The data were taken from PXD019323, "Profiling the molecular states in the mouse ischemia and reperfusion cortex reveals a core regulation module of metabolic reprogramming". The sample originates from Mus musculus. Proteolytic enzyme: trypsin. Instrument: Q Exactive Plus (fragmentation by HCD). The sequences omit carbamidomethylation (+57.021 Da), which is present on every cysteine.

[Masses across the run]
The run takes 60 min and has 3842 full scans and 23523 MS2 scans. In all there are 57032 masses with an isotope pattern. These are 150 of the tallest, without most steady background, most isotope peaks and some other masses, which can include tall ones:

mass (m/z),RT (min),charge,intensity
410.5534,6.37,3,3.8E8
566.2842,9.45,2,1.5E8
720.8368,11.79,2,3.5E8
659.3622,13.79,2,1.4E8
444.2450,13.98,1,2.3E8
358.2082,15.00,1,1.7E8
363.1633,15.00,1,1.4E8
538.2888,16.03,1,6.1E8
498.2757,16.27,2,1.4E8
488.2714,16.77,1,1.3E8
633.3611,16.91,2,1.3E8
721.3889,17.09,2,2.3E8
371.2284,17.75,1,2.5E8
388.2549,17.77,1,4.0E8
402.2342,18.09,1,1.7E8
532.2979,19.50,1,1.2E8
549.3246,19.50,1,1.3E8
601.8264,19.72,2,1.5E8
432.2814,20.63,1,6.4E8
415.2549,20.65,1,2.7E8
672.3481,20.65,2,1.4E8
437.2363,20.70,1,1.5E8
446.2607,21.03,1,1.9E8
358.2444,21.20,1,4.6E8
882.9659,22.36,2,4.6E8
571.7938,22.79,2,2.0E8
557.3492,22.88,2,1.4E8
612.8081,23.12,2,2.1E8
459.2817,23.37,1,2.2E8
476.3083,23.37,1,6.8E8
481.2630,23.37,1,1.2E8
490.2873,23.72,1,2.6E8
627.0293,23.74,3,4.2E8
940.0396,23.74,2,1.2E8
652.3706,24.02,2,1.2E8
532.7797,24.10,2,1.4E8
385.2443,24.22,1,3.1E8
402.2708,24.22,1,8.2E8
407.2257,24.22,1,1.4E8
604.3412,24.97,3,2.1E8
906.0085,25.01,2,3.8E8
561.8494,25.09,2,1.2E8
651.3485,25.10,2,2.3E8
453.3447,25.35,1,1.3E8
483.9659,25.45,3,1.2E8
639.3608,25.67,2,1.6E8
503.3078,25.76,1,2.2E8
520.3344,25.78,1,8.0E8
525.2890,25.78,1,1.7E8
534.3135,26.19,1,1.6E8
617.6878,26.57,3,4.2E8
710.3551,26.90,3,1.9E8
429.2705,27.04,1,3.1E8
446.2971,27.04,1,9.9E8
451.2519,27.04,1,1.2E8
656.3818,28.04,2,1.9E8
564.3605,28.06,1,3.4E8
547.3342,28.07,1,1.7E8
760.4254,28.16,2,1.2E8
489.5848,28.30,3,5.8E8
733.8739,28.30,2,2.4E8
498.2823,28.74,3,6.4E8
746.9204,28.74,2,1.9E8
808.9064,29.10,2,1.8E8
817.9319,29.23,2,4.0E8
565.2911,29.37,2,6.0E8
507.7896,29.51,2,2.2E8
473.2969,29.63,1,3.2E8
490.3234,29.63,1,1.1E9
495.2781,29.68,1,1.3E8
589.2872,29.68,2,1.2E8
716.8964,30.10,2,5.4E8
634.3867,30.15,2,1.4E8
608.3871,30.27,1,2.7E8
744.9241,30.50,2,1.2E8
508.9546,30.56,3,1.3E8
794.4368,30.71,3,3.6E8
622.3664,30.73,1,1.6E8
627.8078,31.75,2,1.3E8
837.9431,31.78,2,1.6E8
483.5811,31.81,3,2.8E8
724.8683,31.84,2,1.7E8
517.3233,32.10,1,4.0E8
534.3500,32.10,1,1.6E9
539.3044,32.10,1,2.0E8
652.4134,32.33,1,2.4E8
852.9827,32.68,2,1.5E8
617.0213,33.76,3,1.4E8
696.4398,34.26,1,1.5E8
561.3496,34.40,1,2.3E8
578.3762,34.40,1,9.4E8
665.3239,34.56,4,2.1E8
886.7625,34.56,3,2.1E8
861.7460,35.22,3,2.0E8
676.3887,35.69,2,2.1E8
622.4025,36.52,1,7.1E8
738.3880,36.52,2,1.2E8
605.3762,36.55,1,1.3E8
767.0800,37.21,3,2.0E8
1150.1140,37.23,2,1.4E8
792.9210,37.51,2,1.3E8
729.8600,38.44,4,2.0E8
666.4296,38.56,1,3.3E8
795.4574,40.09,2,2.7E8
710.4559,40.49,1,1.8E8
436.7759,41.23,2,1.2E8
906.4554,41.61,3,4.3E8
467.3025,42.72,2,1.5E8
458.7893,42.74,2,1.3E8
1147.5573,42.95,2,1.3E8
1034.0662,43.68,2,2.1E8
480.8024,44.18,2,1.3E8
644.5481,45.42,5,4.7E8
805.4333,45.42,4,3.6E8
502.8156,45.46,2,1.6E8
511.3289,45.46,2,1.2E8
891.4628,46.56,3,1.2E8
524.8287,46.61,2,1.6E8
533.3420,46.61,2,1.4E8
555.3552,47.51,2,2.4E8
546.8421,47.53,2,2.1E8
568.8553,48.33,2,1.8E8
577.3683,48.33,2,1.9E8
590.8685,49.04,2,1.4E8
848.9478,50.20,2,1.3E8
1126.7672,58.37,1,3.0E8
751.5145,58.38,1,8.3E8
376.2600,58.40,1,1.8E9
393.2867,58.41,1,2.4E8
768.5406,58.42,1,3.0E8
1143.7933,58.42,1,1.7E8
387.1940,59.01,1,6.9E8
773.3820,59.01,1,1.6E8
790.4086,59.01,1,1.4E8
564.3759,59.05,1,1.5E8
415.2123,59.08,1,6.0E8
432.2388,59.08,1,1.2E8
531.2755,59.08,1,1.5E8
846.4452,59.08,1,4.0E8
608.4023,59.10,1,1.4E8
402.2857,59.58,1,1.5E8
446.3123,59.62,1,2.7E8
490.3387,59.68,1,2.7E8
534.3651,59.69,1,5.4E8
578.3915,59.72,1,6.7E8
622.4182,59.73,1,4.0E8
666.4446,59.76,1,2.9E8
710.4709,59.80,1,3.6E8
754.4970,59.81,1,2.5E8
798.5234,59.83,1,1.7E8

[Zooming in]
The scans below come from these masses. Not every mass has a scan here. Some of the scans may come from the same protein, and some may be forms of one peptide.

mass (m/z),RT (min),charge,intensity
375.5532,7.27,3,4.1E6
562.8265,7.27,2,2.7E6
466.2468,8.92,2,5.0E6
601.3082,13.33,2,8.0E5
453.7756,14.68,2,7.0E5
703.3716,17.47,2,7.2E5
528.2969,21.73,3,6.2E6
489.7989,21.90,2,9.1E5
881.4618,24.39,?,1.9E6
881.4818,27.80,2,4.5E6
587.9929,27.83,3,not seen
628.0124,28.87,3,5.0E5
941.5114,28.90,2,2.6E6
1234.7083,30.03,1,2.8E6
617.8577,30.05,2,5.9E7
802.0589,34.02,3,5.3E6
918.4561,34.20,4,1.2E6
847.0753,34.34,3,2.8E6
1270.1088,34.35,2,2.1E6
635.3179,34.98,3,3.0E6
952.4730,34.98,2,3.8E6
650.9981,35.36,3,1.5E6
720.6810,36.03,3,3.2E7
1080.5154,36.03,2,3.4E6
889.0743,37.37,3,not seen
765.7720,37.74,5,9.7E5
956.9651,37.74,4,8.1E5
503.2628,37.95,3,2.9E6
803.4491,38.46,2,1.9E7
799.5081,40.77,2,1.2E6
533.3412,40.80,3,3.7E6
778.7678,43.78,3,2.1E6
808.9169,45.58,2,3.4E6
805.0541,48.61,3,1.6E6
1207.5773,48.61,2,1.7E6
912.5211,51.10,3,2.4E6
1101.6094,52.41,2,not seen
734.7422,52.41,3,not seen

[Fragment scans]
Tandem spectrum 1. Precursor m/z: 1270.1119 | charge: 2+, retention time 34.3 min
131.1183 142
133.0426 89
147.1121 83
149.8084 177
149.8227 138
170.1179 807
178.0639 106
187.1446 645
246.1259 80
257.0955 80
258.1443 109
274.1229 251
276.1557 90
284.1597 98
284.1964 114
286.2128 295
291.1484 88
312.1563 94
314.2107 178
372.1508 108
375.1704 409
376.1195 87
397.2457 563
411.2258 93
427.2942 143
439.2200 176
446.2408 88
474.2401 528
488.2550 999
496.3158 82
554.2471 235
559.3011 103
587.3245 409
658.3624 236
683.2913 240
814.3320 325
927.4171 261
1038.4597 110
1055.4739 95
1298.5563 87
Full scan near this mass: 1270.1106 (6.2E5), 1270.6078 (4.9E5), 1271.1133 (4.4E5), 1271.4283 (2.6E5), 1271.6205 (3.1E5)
Match: ICK(hib)VLAVNQENEQLMEDYEK
Estimated probability: 0.90
Source protein: Alpha-actinin-1 (Actn1, Q7TPR4)
What each peak is: {"133.0426": "imm. C(cam)", "147.1121": "y1", "246.1259": "a2", "258.1443": "y2-H2O", "274.1229": "b2", "276.1557": "y2", "284.1964": "internal VLA", "372.1508": "internal NQE", "376.1195": "internal MED", "427.2942": "internal K(hib)VL", "439.2200": "y3", "474.2401": "internal CK(hib)V", "488.2550": "b3", "554.2471": "y4", "587.3245": "b4", "683.2913": "y5", "814.3320": "y6", "927.4171": "y7", "1055.4739": "y8", "1298.5563": "y10"}

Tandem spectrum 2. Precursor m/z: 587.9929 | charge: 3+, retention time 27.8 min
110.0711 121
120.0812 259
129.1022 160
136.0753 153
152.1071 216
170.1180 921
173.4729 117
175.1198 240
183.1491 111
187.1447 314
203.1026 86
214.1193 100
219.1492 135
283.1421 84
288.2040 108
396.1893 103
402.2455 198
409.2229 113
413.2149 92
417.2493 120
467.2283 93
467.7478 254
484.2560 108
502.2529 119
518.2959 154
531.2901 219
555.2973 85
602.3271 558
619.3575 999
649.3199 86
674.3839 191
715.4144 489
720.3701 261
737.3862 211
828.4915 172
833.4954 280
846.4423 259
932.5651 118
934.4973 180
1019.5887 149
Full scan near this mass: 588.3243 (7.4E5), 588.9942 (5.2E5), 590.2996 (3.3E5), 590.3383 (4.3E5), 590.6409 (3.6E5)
Match: QAAAAAASTSVK(hib)PIFSR
Estimated probability: 0.90
Source protein: NADH dehydrogenase [ubiquinone] 1 alpha subcomplex subunit 6 (Ndufa6, Q9CQZ5)
What each peak is: {"120.0812": "imm. F", "175.1198": "y1", "214.1193": "internal AAA", "396.1893": "b5-NH3", "409.2229": "y3", "413.2149": "b5", "417.2493": "y6++", "467.2283": "b6-NH3", "484.2560": "b6", "555.2973": "b7", "602.3271": "y5-NH3", "619.3575": "y5", "833.4954": "y6", "932.5651": "y7", "1019.5887": "y8"}

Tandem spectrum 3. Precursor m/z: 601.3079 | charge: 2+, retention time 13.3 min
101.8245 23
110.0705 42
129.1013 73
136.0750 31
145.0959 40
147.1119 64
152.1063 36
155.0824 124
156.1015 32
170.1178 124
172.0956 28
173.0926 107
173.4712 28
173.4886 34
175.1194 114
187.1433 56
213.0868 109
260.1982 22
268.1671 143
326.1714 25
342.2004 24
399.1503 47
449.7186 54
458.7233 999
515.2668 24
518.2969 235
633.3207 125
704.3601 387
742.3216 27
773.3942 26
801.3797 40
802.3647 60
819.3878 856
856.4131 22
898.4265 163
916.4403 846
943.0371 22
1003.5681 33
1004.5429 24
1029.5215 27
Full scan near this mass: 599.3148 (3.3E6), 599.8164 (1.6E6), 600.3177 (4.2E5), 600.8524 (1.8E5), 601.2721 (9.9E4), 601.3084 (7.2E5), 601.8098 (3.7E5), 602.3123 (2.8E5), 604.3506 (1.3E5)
Match: ATLPDADK(hib)ER
Estimated probability: 0.90
Source protein: Alpha-actinin-1 (Actn1, Q7TPR4)
What each peak is: {"145.0959": "a2", "155.0824": "b2-H2O", "173.0926": "b2", "175.1194": "y1", "213.0868": "internal PD", "268.1671": "b3-H2O", "326.1714": "internal LPD", "399.1503": "internal PDAD", "449.7186": "y7-H2O++", "458.7233": "y7++", "515.2668": "y8++", "518.2969": "y3", "633.3207": "y4", "704.3601": "y5", "801.3797": "y6-H2O", "802.3647": "y6-NH3", "819.3878": "y6", "898.4265": "y7-H2O", "916.4403": "y7", "1029.5215": "y8"}

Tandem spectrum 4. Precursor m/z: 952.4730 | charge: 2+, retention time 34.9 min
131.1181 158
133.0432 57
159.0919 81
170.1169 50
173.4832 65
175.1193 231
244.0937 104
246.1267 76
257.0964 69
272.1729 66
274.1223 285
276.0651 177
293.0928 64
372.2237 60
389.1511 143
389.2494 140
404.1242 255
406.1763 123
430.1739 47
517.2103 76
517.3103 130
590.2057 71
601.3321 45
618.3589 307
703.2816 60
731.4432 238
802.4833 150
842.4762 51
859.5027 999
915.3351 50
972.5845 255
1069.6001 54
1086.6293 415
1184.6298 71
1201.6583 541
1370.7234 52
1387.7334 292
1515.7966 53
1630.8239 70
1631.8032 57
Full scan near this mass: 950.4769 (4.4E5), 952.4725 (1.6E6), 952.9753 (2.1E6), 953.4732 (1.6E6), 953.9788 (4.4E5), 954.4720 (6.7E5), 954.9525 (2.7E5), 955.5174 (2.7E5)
Match: ICDQWDNLGALTQK(hib)R
Estimated probability: 0.90
Source protein: Alpha-actinin-1 (Actn1, Q7TPR4)
What each peak is: {"133.0432": "imm. C(cam)", "159.0919": "imm. W", "175.1193": "y1", "244.0937": "internal DQ", "246.1267": "a2", "274.1223": "b2", "276.0651": "internal CD", "372.2237": "y2-NH3", "389.1511": "b3", "389.2494": "y2", "404.1242": "internal CDQ", "430.1739": "internal DQW", "517.2103": "b4", "517.3103": "y3", "590.2057": "internal CDQW", "601.3321": "y10++", "618.3589": "y4", "731.4432": "y5", "802.4833": "y6", "842.4762": "y7-NH3", "859.5027": "y7", "915.3351": "b7-NH3", "972.5845": "y8", "1069.6001": "y9-NH3", "1086.6293": "y9", "1184.6298": "y10-NH3", "1201.6583": "y10", "1387.7334": "y11", "1515.7966": "y12", "1630.8239": "y13"}

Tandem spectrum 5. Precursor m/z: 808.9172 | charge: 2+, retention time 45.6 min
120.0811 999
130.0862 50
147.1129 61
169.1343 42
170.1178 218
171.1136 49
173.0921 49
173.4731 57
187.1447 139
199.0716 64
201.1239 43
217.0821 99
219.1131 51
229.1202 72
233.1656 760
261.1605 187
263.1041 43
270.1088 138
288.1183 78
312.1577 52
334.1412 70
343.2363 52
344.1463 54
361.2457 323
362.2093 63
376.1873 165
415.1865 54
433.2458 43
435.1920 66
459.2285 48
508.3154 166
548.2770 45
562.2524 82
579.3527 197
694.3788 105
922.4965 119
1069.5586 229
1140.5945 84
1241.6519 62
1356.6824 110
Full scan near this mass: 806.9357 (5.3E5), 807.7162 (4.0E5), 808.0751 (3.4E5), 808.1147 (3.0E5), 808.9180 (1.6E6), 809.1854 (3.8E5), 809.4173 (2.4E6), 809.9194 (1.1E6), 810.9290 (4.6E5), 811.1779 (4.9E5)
Match: FLDTAFDLDAFK(hib)K
Estimated probability: 0.90
Source protein: 2-oxoglutarate dehydrogenase complex component E1 (Ogdh, Q60597)
What each peak is: {"120.0811": "imm. F", "130.0862": "y1-NH3", "147.1129": "y1", "173.0921": "internal TA", "199.0716": "internal DT-H2O", "201.1239": "internal LD-CO", "217.0821": "internal DT", "219.1131": "internal AF", "229.1202": "internal LD", "233.1656": "a2", "261.1605": "b2", "263.1041": "internal FD", "270.1088": "internal DTA-H2O", "288.1183": "internal DTA", "334.1412": "internal AFD", "343.2363": "y2-H2O", "344.1463": "internal DLD", "361.2457": "y2", "362.2093": "internal FK(hib)", "376.1873": "b3", "415.1865": "internal DLDA", "433.2458": "internal AFK(hib)", "435.1920": "internal DTAF", "459.2285": "b4-H2O", "508.3154": "y3", "548.2770": "b5", "579.3527": "y4", "694.3788": "y5", "922.4965": "y7", "1069.5586": "y8", "1140.5945": "y9", "1241.6519": "y10", "1356.6824": "y11"}

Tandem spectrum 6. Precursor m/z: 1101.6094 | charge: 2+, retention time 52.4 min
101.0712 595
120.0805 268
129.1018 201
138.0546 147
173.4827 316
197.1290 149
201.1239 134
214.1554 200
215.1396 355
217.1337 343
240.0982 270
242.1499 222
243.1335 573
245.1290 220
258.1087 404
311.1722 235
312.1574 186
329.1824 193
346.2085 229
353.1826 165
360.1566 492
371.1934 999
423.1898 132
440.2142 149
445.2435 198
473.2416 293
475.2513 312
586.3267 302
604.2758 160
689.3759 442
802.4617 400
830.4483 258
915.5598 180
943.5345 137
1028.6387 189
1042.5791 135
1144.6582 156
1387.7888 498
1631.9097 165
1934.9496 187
Match: IEQLSPFPFDLLLK(hib)EAQK
Estimated probability: 0.90
Source protein: 2-oxoglutarate dehydrogenase complex component E1 (Ogdh, Q60597)
What each peak is: {"101.0712": "imm. Q", "120.0805": "imm. F", "129.1018": "y1-H2O", "201.1239": "internal LS", "214.1554": "internal QL-CO", "215.1396": "a2", "217.1337": "internal PF-CO", "240.0982": "internal EQ-H2O", "242.1499": "internal QL", "243.1335": "b2", "245.1290": "internal PF", "258.1087": "internal EQ", "329.1824": "y3-NH3", "346.2085": "y3", "353.1826": "b3-H2O", "360.1566": "internal PFD", "371.1934": "b3", "445.2435": "internal LSPF", "473.2416": "internal PFDL", "475.2513": "y4", "586.3267": "internal PFDLL", "604.2758": "internal PFPFD", "689.3759": "y5", "802.4617": "y6", "915.5598": "y7", "1028.6387": "y8", "1387.7888": "y11", "1631.9097": "y13"}

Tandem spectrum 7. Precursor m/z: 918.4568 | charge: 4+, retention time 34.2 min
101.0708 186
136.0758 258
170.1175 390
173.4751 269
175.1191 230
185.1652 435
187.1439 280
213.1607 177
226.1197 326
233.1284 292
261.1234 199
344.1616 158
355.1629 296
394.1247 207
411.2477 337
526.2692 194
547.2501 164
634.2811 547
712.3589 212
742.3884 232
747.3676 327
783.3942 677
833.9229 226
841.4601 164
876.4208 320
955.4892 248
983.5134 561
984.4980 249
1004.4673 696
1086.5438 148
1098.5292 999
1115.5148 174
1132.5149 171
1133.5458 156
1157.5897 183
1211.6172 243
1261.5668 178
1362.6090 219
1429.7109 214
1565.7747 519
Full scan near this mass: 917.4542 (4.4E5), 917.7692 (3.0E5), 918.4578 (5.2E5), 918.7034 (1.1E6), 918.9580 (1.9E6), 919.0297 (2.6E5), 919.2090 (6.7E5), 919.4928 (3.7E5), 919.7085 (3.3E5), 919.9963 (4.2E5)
Match: IVQTYHVNMAGTNPYTTITPQEIN(deam)GK(hib)WDHVR
Estimated probability: 0.40
Alternatives: something else - 0.60
Source protein: Alpha-actinin-1 (Actn1, Q7TPR4), if the peptide is right
What each peak is: {"101.0708": "imm. Q", "136.0758": "imm. Y", "175.1191": "y1", "185.1652": "a2", "213.1607": "b2", "226.1197": "internal PQ", "233.1284": "internal PY-CO", "261.1234": "internal PY", "355.1629": "internal PQE", "411.2477": "y3", "526.2692": "y4", "712.3589": "y5", "742.3884": "b6", "783.3942": "y12++", "833.9229": "y13++", "841.4601": "b7", "955.4892": "b8", "983.5134": "y7", "1086.5438": "b9", "1098.5292": "y8", "1157.5897": "b10", "1211.6172": "y9", "1429.7109": "b13", "1565.7747": "y12"}

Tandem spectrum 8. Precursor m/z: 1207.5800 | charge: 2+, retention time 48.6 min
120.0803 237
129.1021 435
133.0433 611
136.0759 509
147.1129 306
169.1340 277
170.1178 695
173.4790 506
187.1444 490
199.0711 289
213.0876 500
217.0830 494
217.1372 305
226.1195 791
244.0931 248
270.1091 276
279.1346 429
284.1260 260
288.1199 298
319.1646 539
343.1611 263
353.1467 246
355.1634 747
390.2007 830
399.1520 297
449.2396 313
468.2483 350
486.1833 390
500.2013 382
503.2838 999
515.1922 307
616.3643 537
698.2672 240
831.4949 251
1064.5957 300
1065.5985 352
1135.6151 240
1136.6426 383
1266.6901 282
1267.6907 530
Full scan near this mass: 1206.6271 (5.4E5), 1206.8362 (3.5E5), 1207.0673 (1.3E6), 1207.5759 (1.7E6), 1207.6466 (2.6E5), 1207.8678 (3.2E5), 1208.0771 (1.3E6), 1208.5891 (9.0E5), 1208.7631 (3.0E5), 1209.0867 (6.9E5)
Match: ETADTDTADQVMASFK(hib)ILAGDK picked at isotope +1
Estimated probability: 0.40
Alternatives: something else - 0.60
Source protein: Alpha-actinin-1 (Actn1, Q7TPR4), if the peptide is right
What each peak is: {"120.0803": "imm. F", "129.1021": "y1-H2O", "147.1129": "y1", "213.0876": "b2-H2O", "244.0931": "internal AGD", "270.1091": "internal TAD-H2O", "284.1260": "b3-H2O", "288.1199": "internal TAD", "319.1646": "y3", "343.1611": "internal DQV", "390.2007": "y4", "399.1520": "b4-H2O", "449.2396": "internal SFK(hib)", "500.2013": "b5-H2O", "503.2838": "y5", "616.3643": "y6", "1064.5957": "y9", "1065.5985": "y9 M+1", "1135.6151": "y10", "1266.6901": "y11", "1267.6907": "y11 M+1"}

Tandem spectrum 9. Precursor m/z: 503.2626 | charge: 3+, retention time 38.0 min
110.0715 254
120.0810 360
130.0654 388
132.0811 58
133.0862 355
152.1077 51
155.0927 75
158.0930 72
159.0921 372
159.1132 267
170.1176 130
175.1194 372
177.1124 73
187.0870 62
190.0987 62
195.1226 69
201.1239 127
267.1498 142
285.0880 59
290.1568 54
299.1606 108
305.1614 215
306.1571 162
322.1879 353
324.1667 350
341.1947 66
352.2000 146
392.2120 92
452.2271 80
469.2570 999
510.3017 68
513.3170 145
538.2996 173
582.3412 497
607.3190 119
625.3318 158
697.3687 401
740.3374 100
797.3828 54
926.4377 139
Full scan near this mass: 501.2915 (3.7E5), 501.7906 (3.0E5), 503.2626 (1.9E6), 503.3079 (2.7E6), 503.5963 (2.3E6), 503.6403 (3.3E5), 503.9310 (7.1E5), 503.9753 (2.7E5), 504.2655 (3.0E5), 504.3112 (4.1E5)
Match: SVHK(hib)SWDIFFR
Estimated probability: 0.90
Source protein: 2-oxoglutarate dehydrogenase complex component E1 (Ogdh, Q60597)
What each peak is: {"110.0715": "imm. H", "120.0810": "imm. F", "158.0930": "y1-NH3", "159.0921": "imm. W", "159.1132": "a2", "175.1194": "y1", "305.1614": "y2-NH3", "306.1571": "b3-H2O", "322.1879": "y2", "324.1667": "b3", "352.2000": "internal HK(hib)", "452.2271": "y3-NH3", "469.2570": "y3", "510.3017": "a4", "538.2996": "b4", "582.3412": "y4", "607.3190": "b5-H2O", "625.3318": "b5", "697.3687": "y5", "926.4377": "b7"}

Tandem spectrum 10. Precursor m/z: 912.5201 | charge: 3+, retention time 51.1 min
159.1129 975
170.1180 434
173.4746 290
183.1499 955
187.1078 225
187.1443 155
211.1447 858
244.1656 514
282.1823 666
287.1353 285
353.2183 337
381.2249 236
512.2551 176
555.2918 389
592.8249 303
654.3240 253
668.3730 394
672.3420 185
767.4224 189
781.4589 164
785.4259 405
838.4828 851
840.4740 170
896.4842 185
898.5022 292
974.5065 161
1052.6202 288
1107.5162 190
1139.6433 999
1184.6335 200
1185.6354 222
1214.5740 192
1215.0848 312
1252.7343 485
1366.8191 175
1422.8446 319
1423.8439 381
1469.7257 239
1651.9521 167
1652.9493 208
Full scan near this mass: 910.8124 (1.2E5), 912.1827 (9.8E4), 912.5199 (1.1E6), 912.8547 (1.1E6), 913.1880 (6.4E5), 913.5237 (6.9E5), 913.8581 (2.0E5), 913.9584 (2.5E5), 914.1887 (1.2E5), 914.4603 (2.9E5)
Match: SVPLAATSMLITQGLISK(hib)GILSSHPK
Estimated probability: 0.90
Source protein: OCIA domain-containing protein 1 (Ociad1, Q9CRD0)
What each peak is: {"159.1129": "a2", "183.1499": "internal PL-CO", "187.1078": "b2", "211.1447": "internal PL", "244.1656": "y2", "282.1823": "internal PLA", "287.1353": "internal TQG", "353.2183": "internal PLAA", "381.2249": "y3", "555.2918": "y5", "668.3730": "y6", "781.4589": "y7", "838.4828": "y8", "1052.6202": "y9", "1139.6433": "y10", "1252.7343": "y11", "1422.8446": "y13", "1423.8439": "y13 M+1", "1651.9521": "y15", "1652.9493": "y15 M+1"}

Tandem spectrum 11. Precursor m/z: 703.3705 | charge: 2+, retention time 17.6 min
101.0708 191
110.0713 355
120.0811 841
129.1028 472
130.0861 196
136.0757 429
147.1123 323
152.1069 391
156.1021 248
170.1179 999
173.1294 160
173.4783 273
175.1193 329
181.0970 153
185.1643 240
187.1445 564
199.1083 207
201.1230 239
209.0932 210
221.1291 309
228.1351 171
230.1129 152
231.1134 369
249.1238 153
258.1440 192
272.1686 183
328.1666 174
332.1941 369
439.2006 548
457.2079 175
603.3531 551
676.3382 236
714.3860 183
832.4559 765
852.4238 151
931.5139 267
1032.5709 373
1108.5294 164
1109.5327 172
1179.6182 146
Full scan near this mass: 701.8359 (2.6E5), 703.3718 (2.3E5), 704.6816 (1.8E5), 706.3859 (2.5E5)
Match: EPFTVTQGK(hib)GQK
Estimated probability: 0.90
Source protein: Protein DEK (Dek, Q7TNV0)
What each peak is: {"101.0708": "imm. Q", "120.0811": "imm. F", "129.1028": "y1-H2O", "130.0861": "y1-NH3", "147.1123": "y1", "199.1083": "a2", "209.0932": "b2-H2O", "258.1440": "y2-NH3", "332.1941": "y3", "457.2079": "b4-H2O", "603.3531": "y5", "714.3860": "y6-NH3", "832.4559": "y7", "931.5139": "y8", "1032.5709": "y9", "1179.6182": "y10"}

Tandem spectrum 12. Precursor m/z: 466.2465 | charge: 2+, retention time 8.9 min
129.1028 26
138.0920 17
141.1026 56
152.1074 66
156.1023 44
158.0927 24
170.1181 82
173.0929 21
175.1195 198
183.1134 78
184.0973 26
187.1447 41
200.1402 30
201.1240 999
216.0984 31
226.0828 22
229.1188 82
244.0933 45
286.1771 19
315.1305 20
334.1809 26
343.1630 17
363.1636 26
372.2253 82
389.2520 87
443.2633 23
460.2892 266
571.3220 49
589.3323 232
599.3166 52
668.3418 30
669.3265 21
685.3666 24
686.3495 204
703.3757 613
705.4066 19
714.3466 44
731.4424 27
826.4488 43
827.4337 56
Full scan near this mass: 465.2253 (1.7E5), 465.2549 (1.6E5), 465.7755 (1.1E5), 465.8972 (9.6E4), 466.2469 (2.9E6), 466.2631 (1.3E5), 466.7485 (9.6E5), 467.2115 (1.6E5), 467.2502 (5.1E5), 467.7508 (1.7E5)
Match: DLNEAK(hib)R
Estimated probability: 0.90
Source protein: NADH dehydrogenase [ubiquinone] 1 alpha subcomplex subunit 6 (Ndufa6, Q9CQZ5)
What each peak is: {"158.0927": "y1-NH3", "175.1195": "y1", "201.1240": "a2", "216.0984": "internal NE-CO", "226.0828": "internal NE-H2O", "229.1188": "b2", "244.0933": "internal NE", "286.1771": "internal AK(hib)", "315.1305": "internal NEA", "343.1630": "b3", "372.2253": "y2-NH3", "389.2520": "y2", "443.2633": "y3-NH3", "460.2892": "y3", "571.3220": "y4-H2O", "589.3323": "y4", "685.3666": "y5-H2O", "686.3495": "y5-NH3", "703.3757": "y5"}

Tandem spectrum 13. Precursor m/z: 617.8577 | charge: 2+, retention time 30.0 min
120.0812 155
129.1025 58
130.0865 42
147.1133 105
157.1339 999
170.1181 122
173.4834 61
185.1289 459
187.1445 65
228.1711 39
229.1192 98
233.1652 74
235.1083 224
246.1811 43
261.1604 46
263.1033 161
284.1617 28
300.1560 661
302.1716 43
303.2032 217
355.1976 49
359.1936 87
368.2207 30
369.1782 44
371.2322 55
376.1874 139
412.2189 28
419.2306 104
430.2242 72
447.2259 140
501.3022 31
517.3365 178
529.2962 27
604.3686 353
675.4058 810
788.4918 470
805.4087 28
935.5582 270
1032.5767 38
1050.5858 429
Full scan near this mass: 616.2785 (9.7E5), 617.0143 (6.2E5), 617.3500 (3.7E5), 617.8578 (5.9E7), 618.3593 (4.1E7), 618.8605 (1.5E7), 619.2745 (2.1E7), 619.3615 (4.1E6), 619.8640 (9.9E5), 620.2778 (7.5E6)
Match: ALDFIASK(hib)GVK
Estimated probability: 0.90
Source protein: Alpha-actinin-1 (Actn1, Q7TPR4) (or a close relative)
What each peak is: {"120.0812": "imm. F", "129.1025": "y1-H2O", "130.0865": "y1-NH3", "147.1133": "y1", "157.1339": "a2", "185.1289": "b2", "228.1711": "y2-H2O", "229.1192": "internal LD", "233.1652": "internal FI-CO", "235.1083": "internal DF-CO", "246.1811": "y2", "261.1604": "internal FI", "263.1033": "internal DF", "284.1617": "internal SK(hib)-H2O", "300.1560": "b3", "302.1716": "internal SK(hib)", "303.2032": "y3", "359.1936": "internal SK(hib)G", "371.2322": "internal K(hib)GV", "376.1874": "internal LDF", "419.2306": "a4", "447.2259": "b4", "517.3365": "y4", "604.3686": "y5", "675.4058": "y6", "788.4918": "y7", "935.5582": "y8", "1032.5767": "y9-H2O", "1050.5858": "y9"}

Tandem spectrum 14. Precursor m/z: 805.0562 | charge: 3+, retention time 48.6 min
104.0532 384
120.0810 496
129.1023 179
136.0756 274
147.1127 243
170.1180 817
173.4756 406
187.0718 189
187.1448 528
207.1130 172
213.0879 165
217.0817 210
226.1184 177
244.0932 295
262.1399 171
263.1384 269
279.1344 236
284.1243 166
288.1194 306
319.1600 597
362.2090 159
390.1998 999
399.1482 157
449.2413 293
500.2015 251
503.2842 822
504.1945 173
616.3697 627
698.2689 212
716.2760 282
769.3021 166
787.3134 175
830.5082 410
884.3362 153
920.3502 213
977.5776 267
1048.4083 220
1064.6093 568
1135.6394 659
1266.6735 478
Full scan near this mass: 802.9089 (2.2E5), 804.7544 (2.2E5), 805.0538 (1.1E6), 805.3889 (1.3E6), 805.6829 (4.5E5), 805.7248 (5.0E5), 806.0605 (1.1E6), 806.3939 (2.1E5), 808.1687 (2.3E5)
Match: ETADTDTADQVMASFK(hib)ILAGDK
Estimated probability: 0.90
Source protein: Alpha-actinin-1 (Actn1, Q7TPR4)
What each peak is: {"104.0532": "imm. M", "120.0810": "imm. F", "129.1023": "y1-H2O", "147.1127": "y1", "187.0718": "internal AD", "213.0879": "b2-H2O", "217.0817": "internal DT", "244.0932": "internal DQ", "262.1399": "y2", "284.1243": "b3-H2O", "288.1194": "internal TAD", "319.1600": "y3", "362.2090": "internal FK(hib)", "390.1998": "y4", "399.1482": "b4-H2O", "449.2413": "internal SFK(hib)", "500.2015": "b5-H2O", "503.2842": "y5", "616.3697": "y6", "716.2760": "b7-H2O", "787.3134": "b8-H2O", "830.5082": "y7", "920.3502": "b9", "977.5776": "y8", "1048.4083": "b10", "1064.6093": "y9", "1135.6394": "y10", "1266.6735": "y11"}

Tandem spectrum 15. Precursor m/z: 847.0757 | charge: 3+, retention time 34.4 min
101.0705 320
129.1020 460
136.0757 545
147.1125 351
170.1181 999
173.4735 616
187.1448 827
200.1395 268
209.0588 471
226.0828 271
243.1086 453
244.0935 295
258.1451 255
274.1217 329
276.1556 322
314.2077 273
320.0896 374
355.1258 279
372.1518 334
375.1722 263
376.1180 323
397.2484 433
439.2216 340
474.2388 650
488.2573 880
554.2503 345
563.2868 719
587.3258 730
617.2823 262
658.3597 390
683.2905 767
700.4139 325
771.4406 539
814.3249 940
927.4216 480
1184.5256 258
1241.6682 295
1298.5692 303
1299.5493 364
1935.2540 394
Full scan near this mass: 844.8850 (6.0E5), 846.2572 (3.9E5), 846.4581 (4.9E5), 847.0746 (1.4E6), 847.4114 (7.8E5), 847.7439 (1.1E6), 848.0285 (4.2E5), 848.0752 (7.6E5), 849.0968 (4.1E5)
Same neutral mass as scan 1, at another charge and at about the same time. Shared peaks include that scan's y1, y2, y3, y4, y5, y6, y7 and y10.
Match: ICK(hib)VLAVNQENEQLMEDYEK
Estimated probability: 0.90
Source protein: Alpha-actinin-1 (Actn1, Q7TPR4)
What each peak is: {"101.0705": "imm. Q", "129.1020": "y1-H2O", "136.0757": "imm. Y", "147.1125": "y1", "226.0828": "internal EN-H2O", "243.1086": "internal NQ", "244.0935": "internal EN", "258.1451": "y2-H2O", "274.1217": "b2", "276.1556": "y2", "314.2077": "internal K(hib)V", "372.1518": "internal NQE", "375.1722": "internal CK(hib)", "376.1180": "internal MED", "439.2216": "y3", "474.2388": "internal CK(hib)V", "488.2573": "b3", "554.2503": "y4", "587.3258": "b4", "683.2905": "y5", "700.4139": "b5", "771.4406": "b6", "814.3249": "y6", "927.4216": "y7", "1184.5256": "y9", "1241.6682": "b10", "1298.5692": "y10"}

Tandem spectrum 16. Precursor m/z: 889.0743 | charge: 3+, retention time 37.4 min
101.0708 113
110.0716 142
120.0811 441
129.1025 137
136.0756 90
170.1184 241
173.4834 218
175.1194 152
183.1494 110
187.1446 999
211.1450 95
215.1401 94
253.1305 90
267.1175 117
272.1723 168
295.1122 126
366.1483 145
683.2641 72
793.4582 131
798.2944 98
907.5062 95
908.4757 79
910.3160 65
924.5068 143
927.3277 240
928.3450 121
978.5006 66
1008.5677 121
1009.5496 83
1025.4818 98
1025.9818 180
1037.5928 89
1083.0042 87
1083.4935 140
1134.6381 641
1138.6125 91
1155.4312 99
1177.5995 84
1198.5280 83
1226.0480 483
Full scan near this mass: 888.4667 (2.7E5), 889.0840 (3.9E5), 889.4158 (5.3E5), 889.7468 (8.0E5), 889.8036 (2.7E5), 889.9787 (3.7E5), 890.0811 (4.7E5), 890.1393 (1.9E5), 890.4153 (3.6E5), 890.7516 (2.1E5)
Match: NGHNEMDEPMFTQPLMYK(hib)QIR
Estimated probability: 0.40
Alternatives: something else - 0.60
Source protein: 2-oxoglutarate dehydrogenase complex component E1 (Ogdh, Q60597), if the peptide is right
What each peak is: {"101.0708": "imm. Q", "110.0716": "imm. H", "120.0811": "imm. F", "136.0756": "imm. Y", "175.1194": "y1", "683.2641": "b6", "793.4582": "y5", "798.2944": "b7", "910.3160": "b8-NH3", "924.5068": "y6", "927.3277": "b8", "1037.5928": "y7", "1134.6381": "y8", "1155.4312": "b10"}

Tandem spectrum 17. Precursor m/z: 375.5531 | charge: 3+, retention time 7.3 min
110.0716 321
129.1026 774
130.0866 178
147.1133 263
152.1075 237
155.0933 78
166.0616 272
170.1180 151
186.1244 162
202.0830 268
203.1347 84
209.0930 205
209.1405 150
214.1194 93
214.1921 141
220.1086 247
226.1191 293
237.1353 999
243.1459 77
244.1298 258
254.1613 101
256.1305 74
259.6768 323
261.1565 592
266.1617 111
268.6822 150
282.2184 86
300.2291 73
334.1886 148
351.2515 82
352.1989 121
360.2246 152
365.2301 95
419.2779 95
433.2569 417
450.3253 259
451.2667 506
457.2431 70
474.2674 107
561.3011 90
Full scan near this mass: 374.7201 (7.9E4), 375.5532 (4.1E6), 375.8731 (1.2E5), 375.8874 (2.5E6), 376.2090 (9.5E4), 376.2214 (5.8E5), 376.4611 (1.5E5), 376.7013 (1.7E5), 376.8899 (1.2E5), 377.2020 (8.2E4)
Match: VHK(hib)ISNVNK
Estimated probability: 0.90
Source protein: Alpha-actinin-1 (Actn1, Q7TPR4)
What each peak is: {"110.0716": "imm. H", "129.1026": "y1-H2O", "130.0866": "y1-NH3", "147.1133": "y1", "186.1244": "internal NV-CO", "202.0830": "internal SN", "209.1405": "a2", "214.1194": "internal NV", "237.1353": "b2", "243.1459": "y2-H2O", "244.1298": "y2-NH3", "261.1565": "y2", "352.1989": "internal HK(hib)", "360.2246": "y3", "433.2569": "b3-H2O", "451.2667": "b3", "457.2431": "y4-NH3", "474.2674": "y4", "561.3011": "y5"}

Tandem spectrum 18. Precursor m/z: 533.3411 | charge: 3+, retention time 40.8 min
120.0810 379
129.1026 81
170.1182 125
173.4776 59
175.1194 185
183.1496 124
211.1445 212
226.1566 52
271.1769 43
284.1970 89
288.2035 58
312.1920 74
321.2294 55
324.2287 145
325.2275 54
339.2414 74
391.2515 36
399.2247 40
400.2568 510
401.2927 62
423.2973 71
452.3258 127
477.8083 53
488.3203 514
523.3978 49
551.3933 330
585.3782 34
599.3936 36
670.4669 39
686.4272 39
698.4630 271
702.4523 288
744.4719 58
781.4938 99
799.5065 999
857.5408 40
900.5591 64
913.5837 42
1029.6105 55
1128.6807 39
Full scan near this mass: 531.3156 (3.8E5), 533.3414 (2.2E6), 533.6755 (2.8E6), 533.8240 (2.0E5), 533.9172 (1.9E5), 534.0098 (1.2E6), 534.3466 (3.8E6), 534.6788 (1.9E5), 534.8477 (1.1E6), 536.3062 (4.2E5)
Match: KPLIVFTPK(hib)SLLR
Estimated probability: 0.90
Source protein: 2-oxoglutarate dehydrogenase complex component E1 (Ogdh, Q60597)
What each peak is: {"120.0810": "imm. F", "175.1194": "y1", "183.1496": "internal PL-CO", "211.1445": "internal PL", "226.1566": "b2", "271.1769": "y2-NH3", "284.1970": "internal PK(hib)-CO", "288.2035": "y2", "312.1920": "internal PK(hib)", "321.2294": "b3-H2O", "324.2287": "internal PLI", "339.2414": "b3", "391.2515": "b7-H2O++", "399.2247": "internal PK(hib)S", "400.2568": "b7++", "401.2927": "y3", "423.2973": "internal PLIV", "452.3258": "b4", "488.3203": "y4", "523.3978": "a5", "551.3933": "b5", "670.4669": "a6", "698.4630": "b6", "702.4523": "y5", "781.4938": "b7-H2O", "799.5065": "b7", "900.5591": "y7", "1029.6105": "y8-H2O", "1128.6807": "y9-H2O"}

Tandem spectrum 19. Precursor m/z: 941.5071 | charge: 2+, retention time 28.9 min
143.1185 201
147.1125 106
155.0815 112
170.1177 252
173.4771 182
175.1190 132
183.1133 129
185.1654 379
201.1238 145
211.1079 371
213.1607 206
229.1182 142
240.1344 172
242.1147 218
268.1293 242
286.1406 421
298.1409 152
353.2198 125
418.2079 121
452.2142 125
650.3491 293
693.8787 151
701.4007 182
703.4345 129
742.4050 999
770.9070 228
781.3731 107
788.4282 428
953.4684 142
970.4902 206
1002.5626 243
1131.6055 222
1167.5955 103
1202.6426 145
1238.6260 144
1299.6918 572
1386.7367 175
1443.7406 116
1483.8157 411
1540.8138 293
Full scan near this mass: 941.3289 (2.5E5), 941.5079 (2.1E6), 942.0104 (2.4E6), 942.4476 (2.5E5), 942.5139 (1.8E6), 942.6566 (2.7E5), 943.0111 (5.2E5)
Match: LVEPGSPAEK(hib)SGLLAGDR
Estimated probability: 0.90
Source protein: Na(+)/H(+) exchange regulatory cofactor NHE-RF1 (Nherf1, P70441)
What each peak is: {"155.0815": "internal PG", "175.1190": "y1", "185.1654": "a2", "201.1238": "internal VE-CO", "211.1079": "internal VE-H2O", "213.1607": "b2", "229.1182": "internal VE", "242.1147": "internal PGS", "298.1409": "internal PAE", "418.2079": "y4", "650.3491": "y12++", "693.8787": "y13++", "701.4007": "y7", "770.9070": "y15++", "788.4282": "y8", "1002.5626": "y9", "1131.6055": "y10", "1202.6426": "y11", "1238.6260": "b12", "1299.6918": "y12", "1386.7367": "y13", "1443.7406": "y14", "1540.8138": "y15"}

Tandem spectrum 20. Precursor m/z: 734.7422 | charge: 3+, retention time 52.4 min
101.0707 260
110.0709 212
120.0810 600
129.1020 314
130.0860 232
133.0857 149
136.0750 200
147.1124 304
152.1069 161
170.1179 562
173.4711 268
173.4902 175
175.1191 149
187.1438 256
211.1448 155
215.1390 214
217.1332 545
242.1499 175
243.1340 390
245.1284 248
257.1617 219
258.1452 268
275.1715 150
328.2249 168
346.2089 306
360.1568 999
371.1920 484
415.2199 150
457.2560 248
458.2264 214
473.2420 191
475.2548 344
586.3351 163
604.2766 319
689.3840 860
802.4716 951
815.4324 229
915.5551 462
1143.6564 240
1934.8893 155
Same neutral mass as scan 6, at another charge and at about the same time. Recurring here: that scan's b2, b3, y3, y4, y5, y6 and y7.
Match: IEQLSPFPFDLLLK(hib)EAQK
Estimated probability: 0.90
Source protein: 2-oxoglutarate dehydrogenase complex component E1 (Ogdh, Q60597)
What each peak is: {"101.0707": "imm. Q", "120.0810": "imm. F", "129.1020": "y1-H2O", "130.0860": "y1-NH3", "147.1124": "y1", "215.1390": "a2", "217.1332": "internal PF-CO", "242.1499": "internal QL", "243.1340": "b2", "245.1284": "internal PF", "257.1617": "y2-H2O", "258.1452": "y2-NH3", "275.1715": "y2", "328.2249": "internal LK(hib)", "346.2089": "y3", "360.1568": "internal PFD", "371.1920": "b3", "415.2199": "internal K(hib)EA", "458.2264": "y4-NH3", "473.2420": "internal PFDL", "475.2548": "y4", "604.2766": "internal PFPFD", "689.3840": "y5", "802.4716": "y6", "815.4324": "b7", "915.5551": "y7", "1143.6564": "y9"}

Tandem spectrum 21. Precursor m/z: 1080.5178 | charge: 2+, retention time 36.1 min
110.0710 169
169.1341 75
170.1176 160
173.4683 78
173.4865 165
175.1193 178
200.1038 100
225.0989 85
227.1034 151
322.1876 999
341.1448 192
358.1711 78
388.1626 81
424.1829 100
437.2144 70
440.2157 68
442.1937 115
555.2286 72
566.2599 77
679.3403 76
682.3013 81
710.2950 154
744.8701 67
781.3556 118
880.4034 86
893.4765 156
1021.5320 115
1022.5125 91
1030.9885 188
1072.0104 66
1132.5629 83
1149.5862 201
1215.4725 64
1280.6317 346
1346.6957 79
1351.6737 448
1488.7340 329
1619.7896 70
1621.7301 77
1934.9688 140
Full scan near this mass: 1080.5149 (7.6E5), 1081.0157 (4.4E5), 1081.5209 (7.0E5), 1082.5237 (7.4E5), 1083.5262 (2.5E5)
Match: VPENTMHAMQQK(hib)LEDFR
Estimated probability: 0.90
Source protein: Alpha-actinin-1 (Actn1, Q7TPR4)
What each peak is: {"110.0710": "imm. H", "169.1341": "a2", "175.1193": "y1", "227.1034": "internal PE", "322.1876": "y2", "341.1448": "internal PEN", "437.2144": "y3", "440.2157": "b4", "442.1937": "internal PENT", "566.2599": "y4", "679.3403": "y5", "710.2950": "internal PENTMH", "744.8701": "y11++", "880.4034": "b8", "893.4765": "y6", "1021.5320": "y7", "1030.9885": "y16++", "1072.0104": "parent-NH3++", "1132.5629": "y8-NH3", "1149.5862": "y8", "1280.6317": "y9", "1351.6737": "y10", "1488.7340": "y11", "1619.7896": "y12"}

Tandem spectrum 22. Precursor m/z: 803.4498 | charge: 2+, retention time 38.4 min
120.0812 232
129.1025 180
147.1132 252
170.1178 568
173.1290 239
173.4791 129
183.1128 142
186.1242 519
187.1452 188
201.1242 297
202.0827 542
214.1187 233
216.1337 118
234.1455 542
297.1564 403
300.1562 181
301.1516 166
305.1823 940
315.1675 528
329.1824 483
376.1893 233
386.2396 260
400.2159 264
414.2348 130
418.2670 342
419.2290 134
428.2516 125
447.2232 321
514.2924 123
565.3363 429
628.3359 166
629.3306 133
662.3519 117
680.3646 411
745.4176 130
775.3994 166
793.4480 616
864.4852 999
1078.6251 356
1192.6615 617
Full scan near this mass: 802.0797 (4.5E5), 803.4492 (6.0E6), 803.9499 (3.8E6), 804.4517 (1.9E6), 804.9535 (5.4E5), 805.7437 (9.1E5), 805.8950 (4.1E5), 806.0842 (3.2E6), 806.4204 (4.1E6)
Match: ISNVNK(hib)ALDFIASK
Estimated probability: 0.90
Source protein: Alpha-actinin-1 (Actn1, Q7TPR4)
What each peak is: {"120.0812": "imm. F", "129.1025": "y1-H2O", "147.1132": "y1", "173.1290": "a2", "183.1128": "b2-H2O", "186.1242": "internal NV-CO", "201.1242": "b2", "202.0827": "internal SN", "214.1187": "internal NV", "216.1337": "y2-H2O", "234.1455": "y2", "297.1564": "b3-H2O", "300.1562": "internal ALD", "301.1516": "internal SNV", "305.1823": "y3", "315.1675": "b3", "329.1824": "internal NK(hib)", "376.1893": "internal LDF", "386.2396": "a4", "414.2348": "b4", "418.2670": "y4", "419.2290": "internal FIAS", "428.2516": "internal VNK(hib)", "447.2232": "internal ALDF", "514.2924": "internal K(hib)ALD", "565.3363": "y5", "662.3519": "y6-H2O", "680.3646": "y6", "793.4480": "y7", "864.4852": "y8", "1078.6251": "y9", "1192.6615": "y10"}

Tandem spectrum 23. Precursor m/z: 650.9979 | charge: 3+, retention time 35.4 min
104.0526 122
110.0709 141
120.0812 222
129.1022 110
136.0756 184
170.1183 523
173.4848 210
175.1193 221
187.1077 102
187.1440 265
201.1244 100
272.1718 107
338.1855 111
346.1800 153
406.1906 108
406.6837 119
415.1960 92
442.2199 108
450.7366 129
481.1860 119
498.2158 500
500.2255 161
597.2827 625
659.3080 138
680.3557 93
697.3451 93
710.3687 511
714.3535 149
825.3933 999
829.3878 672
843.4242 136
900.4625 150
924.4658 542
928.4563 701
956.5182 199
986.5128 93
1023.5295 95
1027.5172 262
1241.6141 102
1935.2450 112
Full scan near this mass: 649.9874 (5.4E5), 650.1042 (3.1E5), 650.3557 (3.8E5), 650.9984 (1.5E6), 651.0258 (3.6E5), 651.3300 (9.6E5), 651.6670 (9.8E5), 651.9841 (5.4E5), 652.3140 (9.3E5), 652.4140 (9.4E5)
Match: NTFHK(hib)DVVVDLVCYR
Estimated probability: 0.90
Source protein: 2-oxoglutarate dehydrogenase complex component E1 (Ogdh, Q60597)
What each peak is: {"110.0709": "imm. H", "120.0812": "imm. F", "136.0756": "imm. Y", "175.1193": "y1", "338.1855": "y2", "406.1906": "b6-H2O++", "406.6837": "b6-NH3++", "415.1960": "b6++", "481.1860": "y3-NH3", "498.2158": "y3", "500.2255": "b4", "597.2827": "y4", "710.3687": "y5", "714.3535": "b5", "825.3933": "y6", "829.3878": "b6", "900.4625": "a7", "924.4658": "y7", "928.4563": "b7", "1023.5295": "y8", "1027.5172": "b8", "1241.6141": "b10"}

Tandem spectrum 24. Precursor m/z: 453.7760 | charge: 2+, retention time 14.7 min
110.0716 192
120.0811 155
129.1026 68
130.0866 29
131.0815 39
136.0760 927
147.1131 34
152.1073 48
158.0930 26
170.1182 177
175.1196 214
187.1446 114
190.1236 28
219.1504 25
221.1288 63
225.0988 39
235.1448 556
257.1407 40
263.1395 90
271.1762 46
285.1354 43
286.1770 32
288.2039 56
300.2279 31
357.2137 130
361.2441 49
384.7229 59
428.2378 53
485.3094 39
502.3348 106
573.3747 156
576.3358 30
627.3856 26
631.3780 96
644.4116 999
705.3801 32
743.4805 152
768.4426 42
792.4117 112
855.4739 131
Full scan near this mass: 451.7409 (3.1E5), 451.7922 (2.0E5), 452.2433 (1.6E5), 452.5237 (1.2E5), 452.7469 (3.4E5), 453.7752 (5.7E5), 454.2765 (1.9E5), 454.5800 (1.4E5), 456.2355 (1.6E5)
Match: YVAAK(hib)IR
Estimated probability: 0.90
Source protein: Prolyl endopeptidase-like (Prepl, Q8C167)
What each peak is: {"136.0760": "imm. Y", "158.0930": "y1-NH3", "175.1196": "y1", "235.1448": "a2", "263.1395": "b2", "271.1762": "y2-NH3", "286.1770": "internal AK(hib)", "288.2039": "y2", "357.2137": "internal AAK(hib)", "485.3094": "y3-NH3", "502.3348": "y3", "573.3747": "y4", "627.3856": "y5-NH3", "644.4116": "y5", "743.4805": "y6"}

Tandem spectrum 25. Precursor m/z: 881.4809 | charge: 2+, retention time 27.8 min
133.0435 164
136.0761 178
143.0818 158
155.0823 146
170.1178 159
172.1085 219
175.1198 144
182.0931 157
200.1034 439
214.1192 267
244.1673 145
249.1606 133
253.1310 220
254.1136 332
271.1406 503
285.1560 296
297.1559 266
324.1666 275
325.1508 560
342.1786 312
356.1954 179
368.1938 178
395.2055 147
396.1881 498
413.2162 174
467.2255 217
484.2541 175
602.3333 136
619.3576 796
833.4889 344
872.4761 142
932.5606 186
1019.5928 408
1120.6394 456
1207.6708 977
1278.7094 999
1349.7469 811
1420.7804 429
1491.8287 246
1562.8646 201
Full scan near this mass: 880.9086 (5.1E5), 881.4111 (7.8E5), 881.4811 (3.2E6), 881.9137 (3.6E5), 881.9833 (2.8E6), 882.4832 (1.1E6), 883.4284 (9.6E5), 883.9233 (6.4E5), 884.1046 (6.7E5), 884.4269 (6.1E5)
The same neutral mass as scan 2, in a different charge state and at about the same time. Shared peaks include scan 2's b5, b6, y1, y5, y6, y7 and y8.
Match: QAAAAAASTSVK(hib)PIFSR
Estimated probability: 0.90
Source protein: NADH dehydrogenase [ubiquinone] 1 alpha subcomplex subunit 6 (Ndufa6, Q9CQZ5)
What each peak is: {"143.0818": "internal AA", "172.1085": "a2", "175.1198": "y1", "182.0931": "b2-H2O", "200.1034": "b2", "214.1192": "internal AAA", "253.1310": "b3-H2O", "254.1136": "b3-NH3", "271.1406": "b3", "285.1560": "internal AAAA", "324.1666": "b4-H2O", "325.1508": "b4-NH3", "342.1786": "b4", "395.2055": "b5-H2O", "396.1881": "b5-NH3", "413.2162": "b5", "467.2255": "b6-NH3", "484.2541": "b6", "602.3333": "y5-NH3", "619.3576": "y5", "833.4889": "y6", "872.4761": "parent-H2O++", "932.5606": "y7", "1019.5928": "y8", "1120.6394": "y9", "1207.6708": "y10", "1278.7094": "y11", "1349.7469": "y12", "1420.7804": "y13", "1491.8287": "y14", "1562.8646": "y15"}

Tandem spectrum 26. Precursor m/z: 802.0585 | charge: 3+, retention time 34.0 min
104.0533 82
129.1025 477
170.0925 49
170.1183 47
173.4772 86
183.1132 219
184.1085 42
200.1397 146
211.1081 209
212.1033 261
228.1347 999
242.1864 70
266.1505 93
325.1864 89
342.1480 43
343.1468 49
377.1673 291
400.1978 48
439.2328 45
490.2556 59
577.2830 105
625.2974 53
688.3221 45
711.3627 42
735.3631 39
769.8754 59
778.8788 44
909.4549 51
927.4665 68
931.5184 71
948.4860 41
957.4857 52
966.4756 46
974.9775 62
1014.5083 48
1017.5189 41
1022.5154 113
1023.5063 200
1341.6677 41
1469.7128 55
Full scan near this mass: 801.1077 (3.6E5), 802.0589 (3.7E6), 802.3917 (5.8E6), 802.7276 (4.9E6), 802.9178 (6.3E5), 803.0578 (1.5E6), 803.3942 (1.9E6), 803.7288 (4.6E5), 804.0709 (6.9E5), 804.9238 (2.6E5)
Match: unidentified

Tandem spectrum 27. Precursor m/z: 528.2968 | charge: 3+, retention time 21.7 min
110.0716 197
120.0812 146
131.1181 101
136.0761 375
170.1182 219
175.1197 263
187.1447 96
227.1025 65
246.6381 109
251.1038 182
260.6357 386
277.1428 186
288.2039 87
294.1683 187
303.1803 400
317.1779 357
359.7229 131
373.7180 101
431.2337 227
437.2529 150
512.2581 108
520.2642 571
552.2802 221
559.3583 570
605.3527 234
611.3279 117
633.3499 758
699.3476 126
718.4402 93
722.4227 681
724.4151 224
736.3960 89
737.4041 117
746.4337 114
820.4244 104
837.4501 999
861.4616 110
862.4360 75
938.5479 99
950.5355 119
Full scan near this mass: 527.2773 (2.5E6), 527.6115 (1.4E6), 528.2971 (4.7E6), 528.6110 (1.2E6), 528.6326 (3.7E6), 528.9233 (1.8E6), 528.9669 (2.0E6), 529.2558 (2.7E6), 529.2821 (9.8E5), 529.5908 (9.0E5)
Match: HRPELIDYGK(hib)LR
Estimated probability: 0.90
Source protein: Alpha-actinin-1 (Actn1, Q7TPR4)
What each peak is: {"110.0716": "imm. H", "136.0761": "imm. Y", "175.1197": "y1", "227.1025": "internal PE", "260.6357": "b4++", "277.1428": "b2-NH3", "288.2039": "y2", "294.1683": "b2", "317.1779": "b5++", "373.7180": "b6++", "431.2337": "b7++", "520.2642": "b4", "559.3583": "y4", "605.3527": "a5", "633.3499": "b5", "718.4402": "a6", "722.4227": "y5", "746.4337": "b6", "820.4244": "y6-NH3", "837.4501": "y6", "861.4616": "b7", "950.5355": "y7"}

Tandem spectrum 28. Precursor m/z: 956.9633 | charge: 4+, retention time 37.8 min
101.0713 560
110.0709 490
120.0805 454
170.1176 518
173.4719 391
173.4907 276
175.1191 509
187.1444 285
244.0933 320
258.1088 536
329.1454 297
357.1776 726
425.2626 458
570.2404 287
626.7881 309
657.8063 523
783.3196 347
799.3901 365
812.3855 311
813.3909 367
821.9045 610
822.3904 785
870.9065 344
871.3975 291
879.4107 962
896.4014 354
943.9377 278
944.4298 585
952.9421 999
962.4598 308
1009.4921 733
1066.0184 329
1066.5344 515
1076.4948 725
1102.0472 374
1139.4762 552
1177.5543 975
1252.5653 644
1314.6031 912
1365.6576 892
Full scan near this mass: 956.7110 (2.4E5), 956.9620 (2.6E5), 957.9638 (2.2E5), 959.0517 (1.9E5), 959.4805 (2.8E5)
Match: IDQLECDHQLIQEALIFDNK(hib)HTNYNMEHIR picked at isotope +1
Estimated probability: 0.90
Source protein: Alpha-actinin-1 (Actn1, Q7TPR4)
What each peak is: {"101.0713": "imm. Q", "110.0709": "imm. H", "120.0805": "imm. F", "175.1191": "y1", "244.0933": "internal DQ", "258.1088": "internal QE", "329.1454": "internal QEA", "357.1776": "b3", "425.2626": "y3", "570.2404": "b9++", "626.7881": "b10++", "657.8063": "y10++", "799.3901": "y6", "813.3909": "y12-NH3++", "821.9045": "y12++", "870.9065": "y13-NH3++", "879.4107": "y13++", "943.9377": "y14-H2O++", "944.4298": "y7-H2O", "952.9421": "y14++", "962.4598": "y7", "1009.4921": "y15++", "1066.0184": "y16++", "1076.4948": "y8", "1139.4762": "b9", "1177.5543": "y9", "1252.5653": "b10", "1314.6031": "y10", "1365.6576": "b11"}

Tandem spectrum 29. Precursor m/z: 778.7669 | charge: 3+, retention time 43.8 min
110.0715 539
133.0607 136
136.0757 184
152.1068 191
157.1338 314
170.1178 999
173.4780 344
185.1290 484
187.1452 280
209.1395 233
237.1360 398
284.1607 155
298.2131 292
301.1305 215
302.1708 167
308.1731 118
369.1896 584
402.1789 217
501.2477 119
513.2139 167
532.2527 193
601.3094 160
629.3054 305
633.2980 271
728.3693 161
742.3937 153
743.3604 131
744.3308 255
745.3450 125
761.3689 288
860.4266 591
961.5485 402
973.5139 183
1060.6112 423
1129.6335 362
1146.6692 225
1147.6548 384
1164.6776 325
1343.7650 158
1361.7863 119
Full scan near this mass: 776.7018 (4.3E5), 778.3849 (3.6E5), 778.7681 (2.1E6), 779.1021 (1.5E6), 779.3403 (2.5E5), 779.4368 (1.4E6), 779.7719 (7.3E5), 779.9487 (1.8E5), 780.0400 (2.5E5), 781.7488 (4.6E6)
Match: LAILGIHNEVSK(hib)IVQTYHVN
Estimated probability: 0.90
Source protein: Alpha-actinin-1 (Actn1, Q7TPR4)
What each peak is: {"110.0715": "imm. H", "133.0607": "y1", "136.0757": "imm. Y", "157.1338": "a2", "185.1290": "b2", "209.1395": "internal HV-CO", "237.1360": "internal HV", "284.1607": "internal SK(hib)-H2O", "298.2131": "b3", "301.1305": "internal YH", "302.1708": "internal SK(hib)", "308.1731": "internal GIH", "369.1896": "y3", "402.1789": "internal TYH", "501.2477": "internal TYHV", "532.2527": "y4", "633.2980": "y5", "744.3308": "y6-NH3", "761.3689": "y6", "860.4266": "y7", "961.5485": "b9", "973.5139": "y8", "1060.6112": "b10", "1129.6335": "b11-H2O", "1147.6548": "b11", "1343.7650": "b12-H2O", "1361.7863": "b12"}

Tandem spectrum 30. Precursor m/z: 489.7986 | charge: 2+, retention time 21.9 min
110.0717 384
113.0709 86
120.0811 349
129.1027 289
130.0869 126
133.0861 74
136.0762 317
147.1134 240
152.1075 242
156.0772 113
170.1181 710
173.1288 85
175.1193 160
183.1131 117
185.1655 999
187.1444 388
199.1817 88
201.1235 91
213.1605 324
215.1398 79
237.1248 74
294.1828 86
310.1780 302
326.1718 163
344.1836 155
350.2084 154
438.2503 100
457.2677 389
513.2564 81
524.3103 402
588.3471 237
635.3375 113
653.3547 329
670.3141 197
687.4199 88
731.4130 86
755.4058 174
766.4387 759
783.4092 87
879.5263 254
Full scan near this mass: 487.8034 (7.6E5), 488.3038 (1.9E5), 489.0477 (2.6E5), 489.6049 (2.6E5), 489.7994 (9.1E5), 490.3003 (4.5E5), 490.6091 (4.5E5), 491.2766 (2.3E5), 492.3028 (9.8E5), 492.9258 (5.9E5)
Match: VLLEK(hib)YK
Estimated probability: 0.90
Source protein: Signal peptidase complex subunit 2 (Spcs2, Q9CYN2)
What each peak is: {"129.1027": "y1-H2O", "130.0869": "y1-NH3", "136.0762": "imm. Y", "147.1134": "y1", "185.1655": "a2", "213.1605": "b2", "310.1780": "y2", "326.1718": "internal EK(hib)-H2O", "344.1836": "internal EK(hib)", "457.2677": "internal LEK(hib)", "524.3103": "y3", "635.3375": "y4-H2O", "653.3547": "y4", "766.4387": "y5", "879.5263": "y6"}

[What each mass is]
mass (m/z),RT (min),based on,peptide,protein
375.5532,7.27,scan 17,VHK(hib)ISNVNK,Actn1
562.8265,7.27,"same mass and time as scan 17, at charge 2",VHK(hib)ISNVNK,Actn1
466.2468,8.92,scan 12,DLNEAK(hib)R,Ndufa6
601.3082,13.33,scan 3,ATLPDADK(hib)ER,Actn1
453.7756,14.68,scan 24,YVAAK(hib)IR,Prepl
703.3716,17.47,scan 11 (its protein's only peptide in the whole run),EPFTVTQGK(hib)GQK,Dek (rests on one peptide)
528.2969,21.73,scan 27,HRPELIDYGK(hib)LR,Actn1
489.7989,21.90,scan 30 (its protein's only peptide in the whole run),VLLEK(hib)YK,Spcs2 (rests on one peptide)
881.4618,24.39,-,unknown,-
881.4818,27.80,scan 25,QAAAAAASTSVK(hib)PIFSR,Ndufa6
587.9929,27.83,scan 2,QAAAAAASTSVK(hib)PIFSR,Ndufa6
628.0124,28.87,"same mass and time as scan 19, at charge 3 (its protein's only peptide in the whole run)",LVEPGSPAEK(hib)SGLLAGDR,Nherf1 (rests on one peptide)
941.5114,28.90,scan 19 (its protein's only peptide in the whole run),LVEPGSPAEK(hib)SGLLAGDR,Nherf1 (rests on one peptide)
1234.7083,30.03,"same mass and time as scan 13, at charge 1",ALDFIASK(hib)GVK,Actn1 (or a close relative)
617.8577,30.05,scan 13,ALDFIASK(hib)GVK,Actn1 (or a close relative)
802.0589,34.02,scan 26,unknown,-
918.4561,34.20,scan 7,IVQTYHVNMAGTNPYTTITPQEIN(deam)GK(hib)WDHVR (only a guess),"Actn1, if the peptide is right"
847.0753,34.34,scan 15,ICK(hib)VLAVNQENEQLMEDYEK,Actn1
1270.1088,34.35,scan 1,ICK(hib)VLAVNQENEQLMEDYEK,Actn1
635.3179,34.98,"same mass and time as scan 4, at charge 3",ICDQWDNLGALTQK(hib)R,Actn1
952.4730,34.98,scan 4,ICDQWDNLGALTQK(hib)R,Actn1
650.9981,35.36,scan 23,NTFHK(hib)DVVVDLVCYR,Ogdh
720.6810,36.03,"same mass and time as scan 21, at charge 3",VPENTMHAMQQK(hib)LEDFR,Actn1
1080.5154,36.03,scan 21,VPENTMHAMQQK(hib)LEDFR,Actn1
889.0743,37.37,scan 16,NGHNEMDEPMFTQPLMYK(hib)QIR (only a guess),"Ogdh, if the peptide is right"
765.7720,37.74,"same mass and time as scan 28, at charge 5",IDQLECDHQLIQEALIFDNK(hib)HTNYNMEHIR picked at isotope +1,Actn1
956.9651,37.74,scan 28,IDQLECDHQLIQEALIFDNK(hib)HTNYNMEHIR picked at isotope +1,Actn1
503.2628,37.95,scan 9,SVHK(hib)SWDIFFR,Ogdh
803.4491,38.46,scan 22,ISNVNK(hib)ALDFIASK,Actn1
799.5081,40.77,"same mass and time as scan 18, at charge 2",KPLIVFTPK(hib)SLLR,Ogdh
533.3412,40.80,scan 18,KPLIVFTPK(hib)SLLR,Ogdh
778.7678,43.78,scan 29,LAILGIHNEVSK(hib)IVQTYHVN,Actn1
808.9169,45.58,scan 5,FLDTAFDLDAFK(hib)K,Ogdh
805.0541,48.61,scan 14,ETADTDTADQVMASFK(hib)ILAGDK,Actn1
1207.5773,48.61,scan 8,ETADTDTADQVMASFK(hib)ILAGDK picked at isotope +1 (only a guess),"Actn1, if the peptide is right"
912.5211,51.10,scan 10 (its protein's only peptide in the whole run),SVPLAATSMLITQGLISK(hib)GILSSHPK,Ociad1 (rests on one peptide)
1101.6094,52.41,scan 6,IEQLSPFPFDLLLK(hib)EAQK,Ogdh
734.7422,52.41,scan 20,IEQLSPFPFDLLLK(hib)EAQK,Ogdh

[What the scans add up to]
- Scans 1, 3, 4, 13, 14, 15, 17, 21, 22, 27, 28 and 29: 11 peptides of Alpha-actinin-1 (Actn1, Q7TPR4). These scans cover residues 87-106, 186-197, 262-281, 301-317, 479-493, 556-585, 685-714 and 819-840 of its 892 residues. 1 of the peptides could also come from a close relative. Scans 7 and 8 may belong here too.
- Scans 2, 12 and 25: 2 peptides of NADH dehydrogenase [ubiquinone] 1 alpha subcomplex subunit 6 (Ndufa6, Q9CQZ5). These scans cover residues 10-33 of its 131 residues.
- Scans 5, 6, 9, 18, 20 and 23: 5 peptides of 2-oxoglutarate dehydrogenase complex component E1 (Ogdh, Q60597). These scans cover residues 71-81, 495-509, 852-864, 930-947 and 1009-1021 of its 1023 residues. Scan 16 may belong here too.